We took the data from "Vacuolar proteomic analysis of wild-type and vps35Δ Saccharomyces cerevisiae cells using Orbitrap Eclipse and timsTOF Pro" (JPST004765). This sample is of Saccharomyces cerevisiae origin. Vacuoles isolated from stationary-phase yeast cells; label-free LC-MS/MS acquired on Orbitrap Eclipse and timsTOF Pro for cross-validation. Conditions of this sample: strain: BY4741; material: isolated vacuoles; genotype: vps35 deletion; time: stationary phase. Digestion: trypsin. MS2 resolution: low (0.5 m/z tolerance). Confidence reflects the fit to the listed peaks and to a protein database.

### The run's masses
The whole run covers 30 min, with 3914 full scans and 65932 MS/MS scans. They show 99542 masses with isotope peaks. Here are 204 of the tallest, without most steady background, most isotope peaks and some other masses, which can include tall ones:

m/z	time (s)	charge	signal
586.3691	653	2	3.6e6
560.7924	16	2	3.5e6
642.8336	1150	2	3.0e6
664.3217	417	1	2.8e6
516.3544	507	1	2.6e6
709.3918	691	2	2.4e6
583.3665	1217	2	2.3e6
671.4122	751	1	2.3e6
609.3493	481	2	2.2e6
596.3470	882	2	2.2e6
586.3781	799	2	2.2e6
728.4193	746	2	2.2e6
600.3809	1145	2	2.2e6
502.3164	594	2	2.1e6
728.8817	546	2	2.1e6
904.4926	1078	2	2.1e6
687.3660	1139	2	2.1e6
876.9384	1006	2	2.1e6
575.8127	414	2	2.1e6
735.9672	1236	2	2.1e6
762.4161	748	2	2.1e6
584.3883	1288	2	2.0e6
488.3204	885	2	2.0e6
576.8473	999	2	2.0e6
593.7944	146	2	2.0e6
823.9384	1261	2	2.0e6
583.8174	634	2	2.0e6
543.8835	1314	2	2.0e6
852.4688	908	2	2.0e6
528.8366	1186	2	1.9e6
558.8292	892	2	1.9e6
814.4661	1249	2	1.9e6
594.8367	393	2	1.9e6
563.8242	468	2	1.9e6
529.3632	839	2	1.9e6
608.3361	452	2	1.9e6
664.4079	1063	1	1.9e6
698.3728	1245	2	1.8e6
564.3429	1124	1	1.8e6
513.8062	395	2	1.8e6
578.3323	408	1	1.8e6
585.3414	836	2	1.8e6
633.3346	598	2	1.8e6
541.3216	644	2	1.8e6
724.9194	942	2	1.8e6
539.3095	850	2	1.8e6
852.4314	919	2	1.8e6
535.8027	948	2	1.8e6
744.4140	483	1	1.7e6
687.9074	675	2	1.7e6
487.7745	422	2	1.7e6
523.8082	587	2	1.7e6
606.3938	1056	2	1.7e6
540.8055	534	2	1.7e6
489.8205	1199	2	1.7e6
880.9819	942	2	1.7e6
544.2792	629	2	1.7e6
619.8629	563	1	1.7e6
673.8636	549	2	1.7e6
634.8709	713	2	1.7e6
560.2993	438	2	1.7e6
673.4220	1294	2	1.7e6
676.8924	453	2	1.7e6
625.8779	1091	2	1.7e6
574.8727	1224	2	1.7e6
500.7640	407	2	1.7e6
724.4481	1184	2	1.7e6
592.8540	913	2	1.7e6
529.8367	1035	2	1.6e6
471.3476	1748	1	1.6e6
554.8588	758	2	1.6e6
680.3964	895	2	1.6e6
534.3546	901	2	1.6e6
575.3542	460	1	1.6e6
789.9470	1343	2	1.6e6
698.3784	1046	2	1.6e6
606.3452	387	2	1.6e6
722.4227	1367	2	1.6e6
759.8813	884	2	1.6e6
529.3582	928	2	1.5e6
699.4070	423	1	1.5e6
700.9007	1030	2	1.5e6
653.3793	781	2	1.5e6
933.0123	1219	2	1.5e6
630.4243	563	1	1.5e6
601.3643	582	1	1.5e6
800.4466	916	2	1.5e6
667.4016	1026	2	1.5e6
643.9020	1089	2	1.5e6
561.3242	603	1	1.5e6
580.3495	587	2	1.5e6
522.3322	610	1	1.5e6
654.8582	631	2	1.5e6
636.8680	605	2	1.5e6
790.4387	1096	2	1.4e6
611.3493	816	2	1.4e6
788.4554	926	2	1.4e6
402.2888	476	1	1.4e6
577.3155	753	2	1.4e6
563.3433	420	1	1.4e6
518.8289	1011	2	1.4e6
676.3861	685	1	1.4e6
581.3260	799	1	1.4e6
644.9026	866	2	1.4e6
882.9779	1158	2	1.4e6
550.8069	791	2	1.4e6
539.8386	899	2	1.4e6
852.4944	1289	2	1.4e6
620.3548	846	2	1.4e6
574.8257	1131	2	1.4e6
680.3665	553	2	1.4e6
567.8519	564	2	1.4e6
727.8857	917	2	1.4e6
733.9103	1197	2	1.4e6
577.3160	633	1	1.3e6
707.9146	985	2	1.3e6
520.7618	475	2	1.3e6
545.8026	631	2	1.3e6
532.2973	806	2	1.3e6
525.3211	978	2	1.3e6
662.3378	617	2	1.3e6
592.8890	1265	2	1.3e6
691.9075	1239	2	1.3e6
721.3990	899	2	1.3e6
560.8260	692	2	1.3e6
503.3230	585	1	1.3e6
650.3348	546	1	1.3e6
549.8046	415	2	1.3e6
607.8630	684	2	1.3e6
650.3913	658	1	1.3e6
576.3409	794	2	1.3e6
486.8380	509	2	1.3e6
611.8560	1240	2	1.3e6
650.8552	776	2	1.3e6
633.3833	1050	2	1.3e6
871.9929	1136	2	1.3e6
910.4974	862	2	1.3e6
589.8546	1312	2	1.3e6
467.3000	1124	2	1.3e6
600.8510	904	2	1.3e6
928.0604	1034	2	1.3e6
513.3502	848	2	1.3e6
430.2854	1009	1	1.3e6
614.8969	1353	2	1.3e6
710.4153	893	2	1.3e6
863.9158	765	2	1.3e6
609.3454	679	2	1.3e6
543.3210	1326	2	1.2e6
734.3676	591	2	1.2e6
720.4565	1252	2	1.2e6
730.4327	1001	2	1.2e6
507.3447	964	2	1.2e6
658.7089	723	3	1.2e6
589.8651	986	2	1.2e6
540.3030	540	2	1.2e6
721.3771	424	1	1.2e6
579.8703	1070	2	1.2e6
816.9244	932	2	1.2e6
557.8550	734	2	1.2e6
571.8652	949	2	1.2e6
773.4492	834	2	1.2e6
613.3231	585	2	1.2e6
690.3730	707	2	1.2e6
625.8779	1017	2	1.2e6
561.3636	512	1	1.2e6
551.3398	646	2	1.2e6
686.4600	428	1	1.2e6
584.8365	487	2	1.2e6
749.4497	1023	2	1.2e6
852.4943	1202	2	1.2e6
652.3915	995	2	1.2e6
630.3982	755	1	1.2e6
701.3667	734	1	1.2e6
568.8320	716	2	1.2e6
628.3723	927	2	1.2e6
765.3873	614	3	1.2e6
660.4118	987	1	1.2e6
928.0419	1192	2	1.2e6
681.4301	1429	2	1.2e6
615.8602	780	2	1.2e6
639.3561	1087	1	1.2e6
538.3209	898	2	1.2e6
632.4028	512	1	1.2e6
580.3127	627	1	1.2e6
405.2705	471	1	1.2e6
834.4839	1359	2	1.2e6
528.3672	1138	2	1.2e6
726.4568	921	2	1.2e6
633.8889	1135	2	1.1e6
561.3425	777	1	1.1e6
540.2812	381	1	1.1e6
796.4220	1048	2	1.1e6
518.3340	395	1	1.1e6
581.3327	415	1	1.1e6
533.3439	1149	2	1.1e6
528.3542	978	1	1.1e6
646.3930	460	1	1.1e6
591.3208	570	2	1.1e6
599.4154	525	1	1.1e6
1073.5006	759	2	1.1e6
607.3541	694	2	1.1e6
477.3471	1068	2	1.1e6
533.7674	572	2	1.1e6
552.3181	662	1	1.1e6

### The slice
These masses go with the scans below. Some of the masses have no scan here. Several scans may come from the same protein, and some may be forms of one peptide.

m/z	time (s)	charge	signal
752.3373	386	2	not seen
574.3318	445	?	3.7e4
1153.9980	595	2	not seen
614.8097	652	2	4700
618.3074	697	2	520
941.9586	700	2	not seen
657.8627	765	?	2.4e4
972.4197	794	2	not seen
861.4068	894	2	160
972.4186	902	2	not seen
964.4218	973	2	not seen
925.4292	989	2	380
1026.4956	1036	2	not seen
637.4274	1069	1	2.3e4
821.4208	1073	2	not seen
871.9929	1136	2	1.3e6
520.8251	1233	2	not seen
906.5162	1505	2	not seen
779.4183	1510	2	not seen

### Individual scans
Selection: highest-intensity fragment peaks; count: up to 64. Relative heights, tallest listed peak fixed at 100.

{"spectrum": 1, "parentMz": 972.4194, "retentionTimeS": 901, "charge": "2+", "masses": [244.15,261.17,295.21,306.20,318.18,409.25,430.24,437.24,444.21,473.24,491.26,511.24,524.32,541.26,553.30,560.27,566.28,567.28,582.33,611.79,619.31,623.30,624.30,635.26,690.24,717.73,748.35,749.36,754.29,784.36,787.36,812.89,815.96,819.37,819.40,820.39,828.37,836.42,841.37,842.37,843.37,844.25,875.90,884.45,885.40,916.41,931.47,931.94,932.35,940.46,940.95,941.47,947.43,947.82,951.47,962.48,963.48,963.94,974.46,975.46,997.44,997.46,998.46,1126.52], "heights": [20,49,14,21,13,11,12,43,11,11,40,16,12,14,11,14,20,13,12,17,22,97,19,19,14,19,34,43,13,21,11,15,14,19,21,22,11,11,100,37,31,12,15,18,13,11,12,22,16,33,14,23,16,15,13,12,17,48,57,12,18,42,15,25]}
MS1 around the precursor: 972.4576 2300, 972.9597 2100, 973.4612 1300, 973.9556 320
Peptide: IM[Oxidation]TEQEAQGVSMGEMMR
Probability correct: 99%
Source protein: Polyamine transporter 3 (TPO3, Q06451)
Assignments:
841.37  y7
623.30  y5
261.17  b2
437.24  y3
997.46  y9
491.26  b4
842.37  y7 iso1
748.35  b6
940.46  y8
619.31  b5
819.40  b7
306.20  y2
566.28  y4
624.30  y5 iso1
963.48  precursor-H2O++
947.43  b8
998.46  y9 iso1
754.29  y6
473.24  b4-H2O

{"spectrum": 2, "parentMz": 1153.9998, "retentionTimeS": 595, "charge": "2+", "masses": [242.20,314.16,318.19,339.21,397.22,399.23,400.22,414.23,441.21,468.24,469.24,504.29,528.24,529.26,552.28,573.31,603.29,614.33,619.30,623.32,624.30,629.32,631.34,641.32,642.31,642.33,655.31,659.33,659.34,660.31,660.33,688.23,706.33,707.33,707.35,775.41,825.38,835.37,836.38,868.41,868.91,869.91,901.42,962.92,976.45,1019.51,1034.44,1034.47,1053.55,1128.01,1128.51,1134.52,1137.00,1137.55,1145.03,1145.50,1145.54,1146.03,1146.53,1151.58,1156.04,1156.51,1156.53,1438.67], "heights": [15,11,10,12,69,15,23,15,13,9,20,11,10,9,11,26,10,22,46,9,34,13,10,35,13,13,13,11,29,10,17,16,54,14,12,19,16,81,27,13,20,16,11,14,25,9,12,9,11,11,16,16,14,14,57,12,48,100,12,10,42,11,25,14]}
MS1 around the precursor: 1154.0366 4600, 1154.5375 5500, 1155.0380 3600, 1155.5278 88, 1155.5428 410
Peptide: QIDGASSPSSNEDALESDNNEK
Probability correct: 90%
Source protein: Polyamine transporter 3 (TPO3, Q06451)
Assignments:
835.37  y7
397.22  b4-NH3
1145.03  precursor-H2O++
706.33  y6
619.30  y5
641.32  b7-H2O
659.34  b7
836.38  y7 iso1
1156.53  b12-NH3
1134.52  y10
825.38  b9-H2O
414.23  b4
242.20  b2
707.33  y6 iso1
868.41  y16++
339.21  b3-H2O
504.29  y4
660.31  b7 iso1
631.34  a7
1019.51  y9
468.24  b5-NH3

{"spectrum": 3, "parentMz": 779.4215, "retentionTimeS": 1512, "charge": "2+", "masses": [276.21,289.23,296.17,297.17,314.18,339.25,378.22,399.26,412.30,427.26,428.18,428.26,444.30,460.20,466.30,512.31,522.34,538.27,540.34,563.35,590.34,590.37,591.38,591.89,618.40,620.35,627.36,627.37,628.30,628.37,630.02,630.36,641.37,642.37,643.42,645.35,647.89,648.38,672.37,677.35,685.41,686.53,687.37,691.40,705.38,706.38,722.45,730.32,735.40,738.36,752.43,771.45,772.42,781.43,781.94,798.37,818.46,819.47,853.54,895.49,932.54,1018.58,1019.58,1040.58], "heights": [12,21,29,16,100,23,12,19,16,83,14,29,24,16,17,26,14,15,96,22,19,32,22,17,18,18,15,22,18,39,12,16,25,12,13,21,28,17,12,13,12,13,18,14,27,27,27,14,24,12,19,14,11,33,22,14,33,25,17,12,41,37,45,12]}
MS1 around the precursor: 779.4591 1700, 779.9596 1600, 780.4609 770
Peptide: PSEILSLIEEAAGTK
Probability correct: 99%
Source protein: Structural maintenance of chromosomes protein 2 (SMC2, P38989)
Assignments:
314.18  b3
540.34  b5
427.26  b4
1018.58  y10
818.46  y8
296.17  b3-H2O
705.38  y7
722.45  b7-H2O
512.31  a5
627.37  b6
399.26  a4
687.37  y7-H2O or y13++
466.30  y9++
853.54  b8
428.18  b4 iso1
522.34  b5-H2O

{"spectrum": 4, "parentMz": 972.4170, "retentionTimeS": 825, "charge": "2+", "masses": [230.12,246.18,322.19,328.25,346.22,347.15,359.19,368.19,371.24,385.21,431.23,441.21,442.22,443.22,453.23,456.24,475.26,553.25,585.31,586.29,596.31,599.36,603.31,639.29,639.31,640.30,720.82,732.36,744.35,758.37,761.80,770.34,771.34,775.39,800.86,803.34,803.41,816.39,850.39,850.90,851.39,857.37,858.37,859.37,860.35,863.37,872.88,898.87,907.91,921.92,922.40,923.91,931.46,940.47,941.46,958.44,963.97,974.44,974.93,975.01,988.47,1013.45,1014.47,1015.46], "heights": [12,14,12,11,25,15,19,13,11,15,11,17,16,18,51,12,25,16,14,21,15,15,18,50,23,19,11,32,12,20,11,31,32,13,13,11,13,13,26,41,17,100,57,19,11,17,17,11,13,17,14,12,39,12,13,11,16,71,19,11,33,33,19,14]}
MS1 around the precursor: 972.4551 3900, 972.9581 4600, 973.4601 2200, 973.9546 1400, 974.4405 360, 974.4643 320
Peptide: IMTEQEAQGVSMGEMM[Oxidation]R
Probability correct: 90%
Competing matches: IMTEQEAQGVSMGEM[Oxidation]MR (10%)
The site of the modification is ambiguous.
Source protein: Polyamine transporter 3 (TPO3, Q06451)
Assignments (best match):
857.37  y7
858.37  y7 iso1
453.23  y3
639.29  y5
931.46  b8
988.47  b9
1013.45  y9
732.36  b6
770.34  y6
850.39  y15++
346.22  b3
475.26  b4
586.29  b5-NH3
1014.47  y9 iso1
603.31  b5
585.31  b5-H2O
803.41  b7
775.39  a7
322.19  y2
328.25  b3-H2O

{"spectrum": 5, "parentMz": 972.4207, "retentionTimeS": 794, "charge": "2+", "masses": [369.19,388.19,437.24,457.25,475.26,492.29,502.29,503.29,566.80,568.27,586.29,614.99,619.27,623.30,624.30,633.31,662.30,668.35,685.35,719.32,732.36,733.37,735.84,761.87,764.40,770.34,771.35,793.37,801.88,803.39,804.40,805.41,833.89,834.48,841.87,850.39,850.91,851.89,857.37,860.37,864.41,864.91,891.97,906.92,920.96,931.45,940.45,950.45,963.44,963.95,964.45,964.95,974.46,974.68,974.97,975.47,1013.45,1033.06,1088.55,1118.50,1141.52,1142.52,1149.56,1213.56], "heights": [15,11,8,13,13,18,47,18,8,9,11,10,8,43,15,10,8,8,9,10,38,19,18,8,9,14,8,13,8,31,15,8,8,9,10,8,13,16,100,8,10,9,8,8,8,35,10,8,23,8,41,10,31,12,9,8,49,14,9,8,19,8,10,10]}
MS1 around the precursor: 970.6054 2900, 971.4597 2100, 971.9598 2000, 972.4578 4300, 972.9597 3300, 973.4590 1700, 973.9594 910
The same precursor as scan 4. A modification may sit on another residue here, which would move the fragments between the two sites. The peaks in common include scan 4's b4, b6, b7, b8, y6, y7, y9 and y15++.
Peptide: IMTEQEAQGVSM[Oxidation]GEMMR
Probability correct: 98%
Source protein: Polyamine transporter 3 (TPO3, Q06451)
Assignments:
857.37  y7
1013.45  y9
623.30  y5
732.36  b6
931.45  b8
803.39  b7
963.44  precursor-H2O++
1141.52  y10
733.37  b6 iso1
804.40  b7 iso1
624.30  y5 iso1
770.34  y6
457.25  b4-H2O
475.26  b4
586.29  b5-NH3
1142.52  y10 iso1
437.24  y3
906.92  y16-H2O++
850.39  y15++
771.35  y6 iso1

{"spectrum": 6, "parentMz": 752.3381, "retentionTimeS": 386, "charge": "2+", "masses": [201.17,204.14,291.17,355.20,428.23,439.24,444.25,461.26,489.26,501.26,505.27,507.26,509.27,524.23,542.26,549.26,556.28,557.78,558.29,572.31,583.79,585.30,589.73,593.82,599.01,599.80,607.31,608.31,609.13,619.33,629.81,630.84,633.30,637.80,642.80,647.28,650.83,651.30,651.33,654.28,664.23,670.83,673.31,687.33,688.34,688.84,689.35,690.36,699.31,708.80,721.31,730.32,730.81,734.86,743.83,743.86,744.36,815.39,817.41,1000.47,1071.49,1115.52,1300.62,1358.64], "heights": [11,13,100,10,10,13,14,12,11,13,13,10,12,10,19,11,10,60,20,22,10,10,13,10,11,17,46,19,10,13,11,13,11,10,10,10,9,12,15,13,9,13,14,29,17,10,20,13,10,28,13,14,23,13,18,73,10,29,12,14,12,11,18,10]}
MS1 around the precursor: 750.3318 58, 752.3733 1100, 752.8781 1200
Peptide: KEDAQDQANNVSGQ
Probability correct: 99%
Source protein: Phosphopantothenoylcysteine decarboxylase subunit SIS2 (SIS2, P36024)
Assignments:
291.17  y3
557.78  b10++
607.31  b11++
687.33  b6
815.39  b7
572.31  b5
689.35  y7
1300.62  b12
688.34  b6 iso1
1000.47  b9
444.25  b4
204.14  y2
817.41  y8
355.20  b3-H2O

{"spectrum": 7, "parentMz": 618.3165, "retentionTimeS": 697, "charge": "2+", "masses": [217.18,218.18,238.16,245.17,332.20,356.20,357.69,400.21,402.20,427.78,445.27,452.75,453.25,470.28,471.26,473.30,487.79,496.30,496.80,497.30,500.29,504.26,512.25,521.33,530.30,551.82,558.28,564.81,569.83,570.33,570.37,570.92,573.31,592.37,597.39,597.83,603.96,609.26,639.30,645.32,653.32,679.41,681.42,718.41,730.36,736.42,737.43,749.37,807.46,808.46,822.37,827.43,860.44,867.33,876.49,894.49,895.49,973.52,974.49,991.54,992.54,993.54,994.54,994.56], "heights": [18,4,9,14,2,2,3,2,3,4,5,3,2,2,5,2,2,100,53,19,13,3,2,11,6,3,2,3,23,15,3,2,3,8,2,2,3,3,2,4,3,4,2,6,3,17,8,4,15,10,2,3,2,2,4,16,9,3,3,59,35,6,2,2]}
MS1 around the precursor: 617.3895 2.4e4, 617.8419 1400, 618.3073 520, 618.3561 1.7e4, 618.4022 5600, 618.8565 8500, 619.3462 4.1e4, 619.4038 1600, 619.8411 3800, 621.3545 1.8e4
Peptide: PFPSAGSASSSIK
Probability correct: 99%
Source protein: Protein ORM1 (ORM1, P53224)
Assignments:
496.30  y11++
991.54  y11
992.54  y11 iso1
569.83  y12++
217.18  a2
736.42  y8
894.49  y10
807.46  y9
245.17  b2
500.29  b5
521.33  y5
895.49  y10 iso1
592.37  y6
737.43  y8 iso1
718.41  y8-H2O
679.41  y7
876.49  y10-H2O
974.49  y11-NH3
504.26  y5-NH3
973.52  y11-H2O

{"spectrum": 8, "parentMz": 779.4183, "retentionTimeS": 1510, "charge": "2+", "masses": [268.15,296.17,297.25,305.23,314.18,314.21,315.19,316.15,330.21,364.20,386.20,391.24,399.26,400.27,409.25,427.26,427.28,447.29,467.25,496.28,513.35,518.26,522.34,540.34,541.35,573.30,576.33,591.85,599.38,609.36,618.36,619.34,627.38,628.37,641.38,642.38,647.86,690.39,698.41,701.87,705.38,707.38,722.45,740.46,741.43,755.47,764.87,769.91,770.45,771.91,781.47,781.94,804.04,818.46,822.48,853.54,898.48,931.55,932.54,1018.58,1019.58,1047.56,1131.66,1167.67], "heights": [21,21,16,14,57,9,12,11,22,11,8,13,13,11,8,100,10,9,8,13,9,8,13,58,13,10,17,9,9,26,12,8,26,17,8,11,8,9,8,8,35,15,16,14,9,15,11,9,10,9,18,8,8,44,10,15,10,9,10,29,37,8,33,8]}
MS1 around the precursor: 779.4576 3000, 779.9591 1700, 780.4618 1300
The same precursor as scan 3 and at about the same time. Shared peaks include that scan's b3, b4, b5, b6, b8, y7, y8 and y10.
Peptide: PSEILSLIEEAAGTK
Probability correct: 99%
Source protein: Structural maintenance of chromosomes protein 2 (SMC2, P38989)
Assignments:
427.26  b4
540.34  b5
314.18  b3
818.46  y8
705.38  y7
1131.66  y11
1018.58  y10
627.38  b6
609.36  b6-H2O
296.17  b3-H2O
576.33  y6
722.45  b7-H2O
853.54  b8
740.46  b7
305.23  y3
399.26  a4
541.35  b5 iso1
522.34  b5-H2O
770.45  precursor-H2O++
599.38  a6
931.55  y9
741.43  b7 iso1
447.29  y5
409.25  b4-H2O

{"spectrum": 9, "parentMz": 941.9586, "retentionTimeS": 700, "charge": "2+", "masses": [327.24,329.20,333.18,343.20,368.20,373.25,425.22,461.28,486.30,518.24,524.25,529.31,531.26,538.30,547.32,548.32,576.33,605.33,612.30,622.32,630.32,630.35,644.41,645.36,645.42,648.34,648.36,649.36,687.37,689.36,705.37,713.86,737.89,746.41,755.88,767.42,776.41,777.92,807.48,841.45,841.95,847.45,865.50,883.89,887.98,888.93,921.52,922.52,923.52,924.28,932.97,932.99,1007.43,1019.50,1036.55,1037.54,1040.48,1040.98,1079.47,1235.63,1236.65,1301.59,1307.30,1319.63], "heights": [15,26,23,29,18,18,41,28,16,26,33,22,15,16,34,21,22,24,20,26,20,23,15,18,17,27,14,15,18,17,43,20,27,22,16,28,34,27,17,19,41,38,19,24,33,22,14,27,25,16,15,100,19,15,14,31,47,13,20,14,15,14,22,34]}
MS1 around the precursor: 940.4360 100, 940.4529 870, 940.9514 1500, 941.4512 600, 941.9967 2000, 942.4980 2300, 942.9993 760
Peptide: TTGISSTGAADGGYNAQLAK
Probability correct: 99%
Source protein: Structural maintenance of chromosomes protein 2 (SMC2, P38989)
Assignments:
932.99  precursor-H2O++
705.37  b8
847.45  b10
1319.63  y14-NH3
547.32  b6
776.41  b9
648.34  b7
630.35  b7-H2O
529.31  b6-H2O
373.25  b4
687.37  b8-H2O
807.48  y7
755.88  y16++
1019.50  b12
644.41  y6
1036.55  y10
921.52  y9
1235.63  y13

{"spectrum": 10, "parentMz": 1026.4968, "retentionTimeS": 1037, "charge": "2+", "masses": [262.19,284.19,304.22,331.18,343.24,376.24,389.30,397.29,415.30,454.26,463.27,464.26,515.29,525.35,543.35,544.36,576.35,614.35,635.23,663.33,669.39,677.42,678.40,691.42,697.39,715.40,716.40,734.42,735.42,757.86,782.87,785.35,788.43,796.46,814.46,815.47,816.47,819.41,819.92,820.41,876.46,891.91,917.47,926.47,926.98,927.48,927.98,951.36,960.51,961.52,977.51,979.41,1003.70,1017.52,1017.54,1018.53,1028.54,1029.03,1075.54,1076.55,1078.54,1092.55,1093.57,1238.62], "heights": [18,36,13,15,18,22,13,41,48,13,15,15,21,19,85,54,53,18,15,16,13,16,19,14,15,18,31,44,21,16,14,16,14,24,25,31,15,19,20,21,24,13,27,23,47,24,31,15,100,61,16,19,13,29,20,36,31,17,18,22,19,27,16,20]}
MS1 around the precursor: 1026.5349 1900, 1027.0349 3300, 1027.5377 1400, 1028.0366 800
Peptide: SITLQGDVYDPEGTLSGGSR
Probability correct: 99%
Source protein: Structural maintenance of chromosomes protein 2 (SMC2, P38989)
Assignments:
960.51  y10
543.35  b5
961.52  y10 iso1
576.35  y6
415.30  b4
734.42  y8
397.29  b4-H2O
284.19  b3-H2O
716.40  y8-H2O
1017.52  precursor-H2O++
1092.55  b10
814.46  b8
796.46  b8-H2O
926.47  y18++
376.24  y4
735.42  y8 iso1
515.29  a5
1238.62  y12
525.35  b5-H2O
819.41  y16++
715.40  b7
262.19  y2
1075.54  y11
677.42  y7
977.51  b9
1093.57  b10 iso1
463.27  y5
697.39  b7-H2O
669.39  y13++

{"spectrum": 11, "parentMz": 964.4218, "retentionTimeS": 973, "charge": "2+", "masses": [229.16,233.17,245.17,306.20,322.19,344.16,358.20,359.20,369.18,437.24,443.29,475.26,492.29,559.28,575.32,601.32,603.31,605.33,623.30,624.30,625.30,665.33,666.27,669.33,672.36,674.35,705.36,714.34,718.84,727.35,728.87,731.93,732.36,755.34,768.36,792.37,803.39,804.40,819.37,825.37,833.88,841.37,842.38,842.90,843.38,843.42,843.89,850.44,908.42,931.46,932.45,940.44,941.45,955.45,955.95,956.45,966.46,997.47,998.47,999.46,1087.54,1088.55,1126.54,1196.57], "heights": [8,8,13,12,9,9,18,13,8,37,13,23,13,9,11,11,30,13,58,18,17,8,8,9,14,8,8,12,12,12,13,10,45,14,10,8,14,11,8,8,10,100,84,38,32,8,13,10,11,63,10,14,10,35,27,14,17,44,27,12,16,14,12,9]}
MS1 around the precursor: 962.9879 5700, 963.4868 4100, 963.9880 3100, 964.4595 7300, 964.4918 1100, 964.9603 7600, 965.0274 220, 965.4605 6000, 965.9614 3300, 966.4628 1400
Compared with scan 4, the neutral mass is about 15.99 Da lighter. The peaks in common include scan 4's b4, b5, b6, b7 and b8. Moved by the same mass: that scan's y2 to 306.20, y3 to 437.24, y5 to 623.30, y7 to 841.37, y9 to 997.47.
Peptide: IMTEQEAQGVSMGEMMR
Probability correct: 99%
Source protein: Polyamine transporter 3 (TPO3, Q06451)
Assignments:
841.37  y7
931.46  b8
623.30  y5
732.36  b6
997.47  y9
437.24  y3
955.45  precursor-H2O++
603.31  b5
998.47  y9 iso1
475.26  b4
624.30  y5 iso1
1087.54  b10
940.44  y8
1088.55  b10 iso1
803.39  b7
605.33  y5-H2O
245.17  b2
714.34  b6-H2O
306.20  y2
727.35  y13++
575.32  a5
941.45  y8 iso1
932.45  b8 iso1
1196.57  y11

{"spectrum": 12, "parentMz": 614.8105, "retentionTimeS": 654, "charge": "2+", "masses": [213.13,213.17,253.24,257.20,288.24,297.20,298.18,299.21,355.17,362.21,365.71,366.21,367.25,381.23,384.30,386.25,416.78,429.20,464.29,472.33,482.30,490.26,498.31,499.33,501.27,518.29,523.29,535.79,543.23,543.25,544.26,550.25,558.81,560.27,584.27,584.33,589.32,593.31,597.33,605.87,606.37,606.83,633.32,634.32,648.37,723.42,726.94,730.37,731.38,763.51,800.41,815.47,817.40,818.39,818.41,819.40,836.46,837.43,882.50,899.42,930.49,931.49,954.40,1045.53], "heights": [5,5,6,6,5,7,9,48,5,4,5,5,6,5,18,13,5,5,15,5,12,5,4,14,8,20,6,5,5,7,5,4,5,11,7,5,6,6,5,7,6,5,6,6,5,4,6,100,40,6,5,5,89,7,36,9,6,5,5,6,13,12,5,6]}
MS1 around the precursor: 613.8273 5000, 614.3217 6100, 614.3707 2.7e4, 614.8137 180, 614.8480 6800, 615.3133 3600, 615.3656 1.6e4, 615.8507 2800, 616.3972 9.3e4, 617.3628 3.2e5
Peptide: ALNISPDQDQK
Probability correct: 99%
Source protein: Coatomer subunit beta' (SEC27, P41811)
Assignments:
730.37  y6
817.40  y7
299.21  b3
731.38  y6 iso1
518.29  y4
384.30  a4
499.33  b5
930.49  y8
482.30  b5-NH3
501.27  y4-NH3
605.87  precursor-H2O++
818.39  y7 iso1
633.32  y5
257.20  y2-H2O
365.71  y6++
800.41  y7-NH3
954.40  b9

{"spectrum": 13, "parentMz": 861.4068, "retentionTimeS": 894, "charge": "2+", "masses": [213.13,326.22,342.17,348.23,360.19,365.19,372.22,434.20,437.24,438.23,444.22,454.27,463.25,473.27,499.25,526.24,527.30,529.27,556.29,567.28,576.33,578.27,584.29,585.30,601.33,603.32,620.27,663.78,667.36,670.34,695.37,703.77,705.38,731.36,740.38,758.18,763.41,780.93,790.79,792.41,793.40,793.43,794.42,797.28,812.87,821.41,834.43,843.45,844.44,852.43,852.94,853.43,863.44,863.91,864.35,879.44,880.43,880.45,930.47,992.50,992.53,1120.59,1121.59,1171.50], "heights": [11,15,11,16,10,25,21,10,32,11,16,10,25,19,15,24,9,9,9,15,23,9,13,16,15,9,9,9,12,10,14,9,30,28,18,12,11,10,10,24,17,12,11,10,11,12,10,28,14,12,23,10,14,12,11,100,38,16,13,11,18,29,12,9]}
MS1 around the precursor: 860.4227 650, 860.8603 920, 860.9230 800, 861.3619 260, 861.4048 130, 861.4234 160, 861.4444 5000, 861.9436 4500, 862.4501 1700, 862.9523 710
Peptide: ELETEQLSSELDSNK
Probability correct: 99%
Source protein: Structural maintenance of chromosomes protein 2 (SMC2, P38989)
Assignments:
879.44  y8
880.43  y8 iso1
705.38  y6
1120.59  y10
843.45  b7
463.25  y4
792.41  y7
576.33  y5
372.22  b3
473.27  b4
740.38  y13++
992.53  y9
348.23  y3
844.44  b7 iso1
930.47  b8
584.29  b5-H2O
852.43  precursor-H2O++
1121.59  y10 iso1

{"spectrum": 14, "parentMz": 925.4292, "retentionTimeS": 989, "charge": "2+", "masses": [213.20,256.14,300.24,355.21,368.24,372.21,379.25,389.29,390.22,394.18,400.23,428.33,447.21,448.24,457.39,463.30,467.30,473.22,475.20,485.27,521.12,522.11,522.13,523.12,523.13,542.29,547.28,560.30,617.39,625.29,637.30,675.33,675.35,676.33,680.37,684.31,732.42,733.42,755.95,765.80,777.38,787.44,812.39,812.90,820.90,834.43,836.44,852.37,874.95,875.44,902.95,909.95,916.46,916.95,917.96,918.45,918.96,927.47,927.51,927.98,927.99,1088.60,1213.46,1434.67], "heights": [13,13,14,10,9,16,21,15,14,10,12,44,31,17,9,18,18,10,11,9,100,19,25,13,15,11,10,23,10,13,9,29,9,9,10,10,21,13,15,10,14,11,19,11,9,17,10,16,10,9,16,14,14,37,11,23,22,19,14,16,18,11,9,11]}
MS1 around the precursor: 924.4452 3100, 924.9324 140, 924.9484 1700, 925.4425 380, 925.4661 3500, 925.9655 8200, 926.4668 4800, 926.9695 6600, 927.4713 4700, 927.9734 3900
Peptide: TSEEIDSLNEDVEEIK
Probability correct: 99%
Source protein: Structural maintenance of chromosomes protein 2 (SMC2, P38989)
Assignments:
447.21  b4
675.33  b6
560.30  b5
732.42  y6
372.21  y3-NH3
389.29  y3
300.24  b3-H2O
916.46  precursor-H2O++
733.42  y6 iso1
542.29  b5-H2O
1088.60  y9
874.95  y15++
617.39  y5
875.44  b8

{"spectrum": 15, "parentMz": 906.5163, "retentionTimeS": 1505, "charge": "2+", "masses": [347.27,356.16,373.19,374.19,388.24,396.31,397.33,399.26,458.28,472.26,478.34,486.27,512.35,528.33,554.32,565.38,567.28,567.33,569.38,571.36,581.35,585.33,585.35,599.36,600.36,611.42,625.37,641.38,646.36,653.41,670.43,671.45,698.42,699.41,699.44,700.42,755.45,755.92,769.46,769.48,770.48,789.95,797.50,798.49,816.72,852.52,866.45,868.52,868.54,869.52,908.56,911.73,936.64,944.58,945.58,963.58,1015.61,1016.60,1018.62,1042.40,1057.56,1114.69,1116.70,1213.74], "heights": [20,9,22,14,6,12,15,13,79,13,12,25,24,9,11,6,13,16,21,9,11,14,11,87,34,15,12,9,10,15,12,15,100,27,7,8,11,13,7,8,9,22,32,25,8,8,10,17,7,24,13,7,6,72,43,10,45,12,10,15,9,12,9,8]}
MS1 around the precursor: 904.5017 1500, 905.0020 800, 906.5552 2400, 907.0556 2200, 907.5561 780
Peptide: WADILVVAPLTANTLSK
Probability correct: 90%
Source protein: Phosphopantothenoylcysteine decarboxylase subunit SIS2 (SIS2, P36024)
Assignments:
698.42  b6
599.36  b5
458.28  a4
944.58  y9
1015.61  y10
945.58  y9 iso1
600.36  b5 iso1
797.50  b7
699.41  b6 iso1
486.27  b4
373.19  b3
347.27  y3
868.52  b8
1016.60  y10 iso1
670.43  a6
1114.69  y11
581.35  b5-H2O
571.36  a5
769.48  a7
1213.74  y12

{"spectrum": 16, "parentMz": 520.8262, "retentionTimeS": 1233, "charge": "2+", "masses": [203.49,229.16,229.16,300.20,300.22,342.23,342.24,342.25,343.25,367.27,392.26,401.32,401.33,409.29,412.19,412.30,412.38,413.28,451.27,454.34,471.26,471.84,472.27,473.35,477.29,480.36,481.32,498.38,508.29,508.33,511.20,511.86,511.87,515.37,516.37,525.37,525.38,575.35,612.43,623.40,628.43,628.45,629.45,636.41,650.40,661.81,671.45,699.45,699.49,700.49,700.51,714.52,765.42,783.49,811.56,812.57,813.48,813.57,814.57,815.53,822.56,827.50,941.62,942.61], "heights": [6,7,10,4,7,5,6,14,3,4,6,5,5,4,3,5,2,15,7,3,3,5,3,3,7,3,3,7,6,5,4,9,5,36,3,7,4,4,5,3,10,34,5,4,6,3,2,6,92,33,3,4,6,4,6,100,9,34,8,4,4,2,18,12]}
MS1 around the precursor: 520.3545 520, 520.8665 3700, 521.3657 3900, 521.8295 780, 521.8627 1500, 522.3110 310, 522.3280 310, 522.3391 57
Peptide: VELAINLIR
Probability correct: 99%
Source protein: Structural maintenance of chromosomes protein 2 (SMC2, P38989)
Assignments:
812.57  y7
699.49  y6
515.37  y4
628.45  y5
700.49  y6 iso1
941.62  y8
413.28  b4
342.25  b3
942.61  y8 iso1
229.16  b2
813.48  y7 iso1
511.86  precursor-H2O++
508.29  b5-H2O
629.45  y5 iso1
401.32  y3
612.43  a6
623.40  b6-NH3
516.37  y4 iso1

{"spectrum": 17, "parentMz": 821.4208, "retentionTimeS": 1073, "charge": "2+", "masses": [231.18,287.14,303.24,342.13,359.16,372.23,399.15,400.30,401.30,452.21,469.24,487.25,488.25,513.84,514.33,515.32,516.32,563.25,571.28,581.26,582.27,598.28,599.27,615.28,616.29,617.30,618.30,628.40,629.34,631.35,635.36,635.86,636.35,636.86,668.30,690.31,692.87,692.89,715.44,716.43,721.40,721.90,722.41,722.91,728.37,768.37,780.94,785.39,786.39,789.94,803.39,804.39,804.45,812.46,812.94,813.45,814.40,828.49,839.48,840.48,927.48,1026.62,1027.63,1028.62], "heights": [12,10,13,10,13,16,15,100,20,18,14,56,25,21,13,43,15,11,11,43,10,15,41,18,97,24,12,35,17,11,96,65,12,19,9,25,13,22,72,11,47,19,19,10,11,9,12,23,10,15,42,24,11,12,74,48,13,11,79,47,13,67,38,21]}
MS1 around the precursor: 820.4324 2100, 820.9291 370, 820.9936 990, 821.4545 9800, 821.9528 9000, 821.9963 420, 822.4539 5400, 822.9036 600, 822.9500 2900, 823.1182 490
Peptide: SLGNDEPTLSLDPVGK
Probability correct: 99%
Source protein: Coatomer subunit beta' (SEC27, P41811)
Assignments:
400.30  y4
616.29  b6
715.44  y7
1026.62  y10
635.86  y12++
487.25  b5
721.40  y14++
515.32  y5
599.27  b6-NH3
1027.63  y10 iso1
628.40  y6
488.25  b5 iso1
617.30  b6 iso1
692.89  y13++
513.84  y10++
401.30  y4 iso1
629.34  y6 iso1
372.23  b4
598.28  b6-H2O
516.32  y5 iso1
469.24  b5-H2O
927.48  b9
303.24  y3
812.46  precursor-H2O++
716.43  y7 iso1
828.49  y8

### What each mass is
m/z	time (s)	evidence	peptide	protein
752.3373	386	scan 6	KEDAQDQANNVSGQ	SIS2
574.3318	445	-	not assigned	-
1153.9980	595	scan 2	QIDGASSPSSNEDALESDNNEK	TPO3
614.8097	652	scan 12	ALNISPDQDQK	SEC27
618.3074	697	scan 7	PFPSAGSASSSIK	ORM1
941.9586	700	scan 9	TTGISSTGAADGGYNAQLAK	SMC2
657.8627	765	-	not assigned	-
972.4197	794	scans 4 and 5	IMTEQEAQGVSM[Oxidation]GEMMR	TPO3
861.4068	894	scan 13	ELETEQLSSELDSNK	SMC2
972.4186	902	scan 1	IM[Oxidation]TEQEAQGVSMGEMMR	TPO3
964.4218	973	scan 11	IMTEQEAQGVSMGEMMR	TPO3
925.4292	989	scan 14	TSEEIDSLNEDVEEIK	SMC2
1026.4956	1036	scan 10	SITLQGDVYDPEGTLSGGSR	SMC2
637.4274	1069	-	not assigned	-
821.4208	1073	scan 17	SLGNDEPTLSLDPVGK	SEC27
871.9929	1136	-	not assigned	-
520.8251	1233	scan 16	VELAINLIR	SMC2
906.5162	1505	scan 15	WADILVVAPLTANTLSK	SIS2
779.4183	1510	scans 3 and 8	PSEILSLIEEAAGTK	SMC2

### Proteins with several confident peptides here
- Scans 1, 2, 4, 5 and 11: 2 peptides of Polyamine transporter 3 (TPO3, Q06451). These scans cover residues 116-137 and 380-396 of its 622 residues.
- Scans 3, 8, 9, 10, 13, 14 and 16: 6 peptides of Structural maintenance of chromosomes protein 2 (SMC2, P38989). These scans cover residues 158-172, 270-285, 386-405, 605-613, 651-670 and 825-839 of its 1170 residues.
- Scans 6 and 15: 2 peptides of Phosphopantothenoylcysteine decarboxylase subunit SIS2 (SIS2, P36024). These scans cover residues 210-223 and 384-400 of its 562 residues.
- Scans 12 and 17: 2 peptides of Coatomer subunit beta' (SEC27, P41811). These scans cover residues 299-314 and 648-658 of its 889 residues.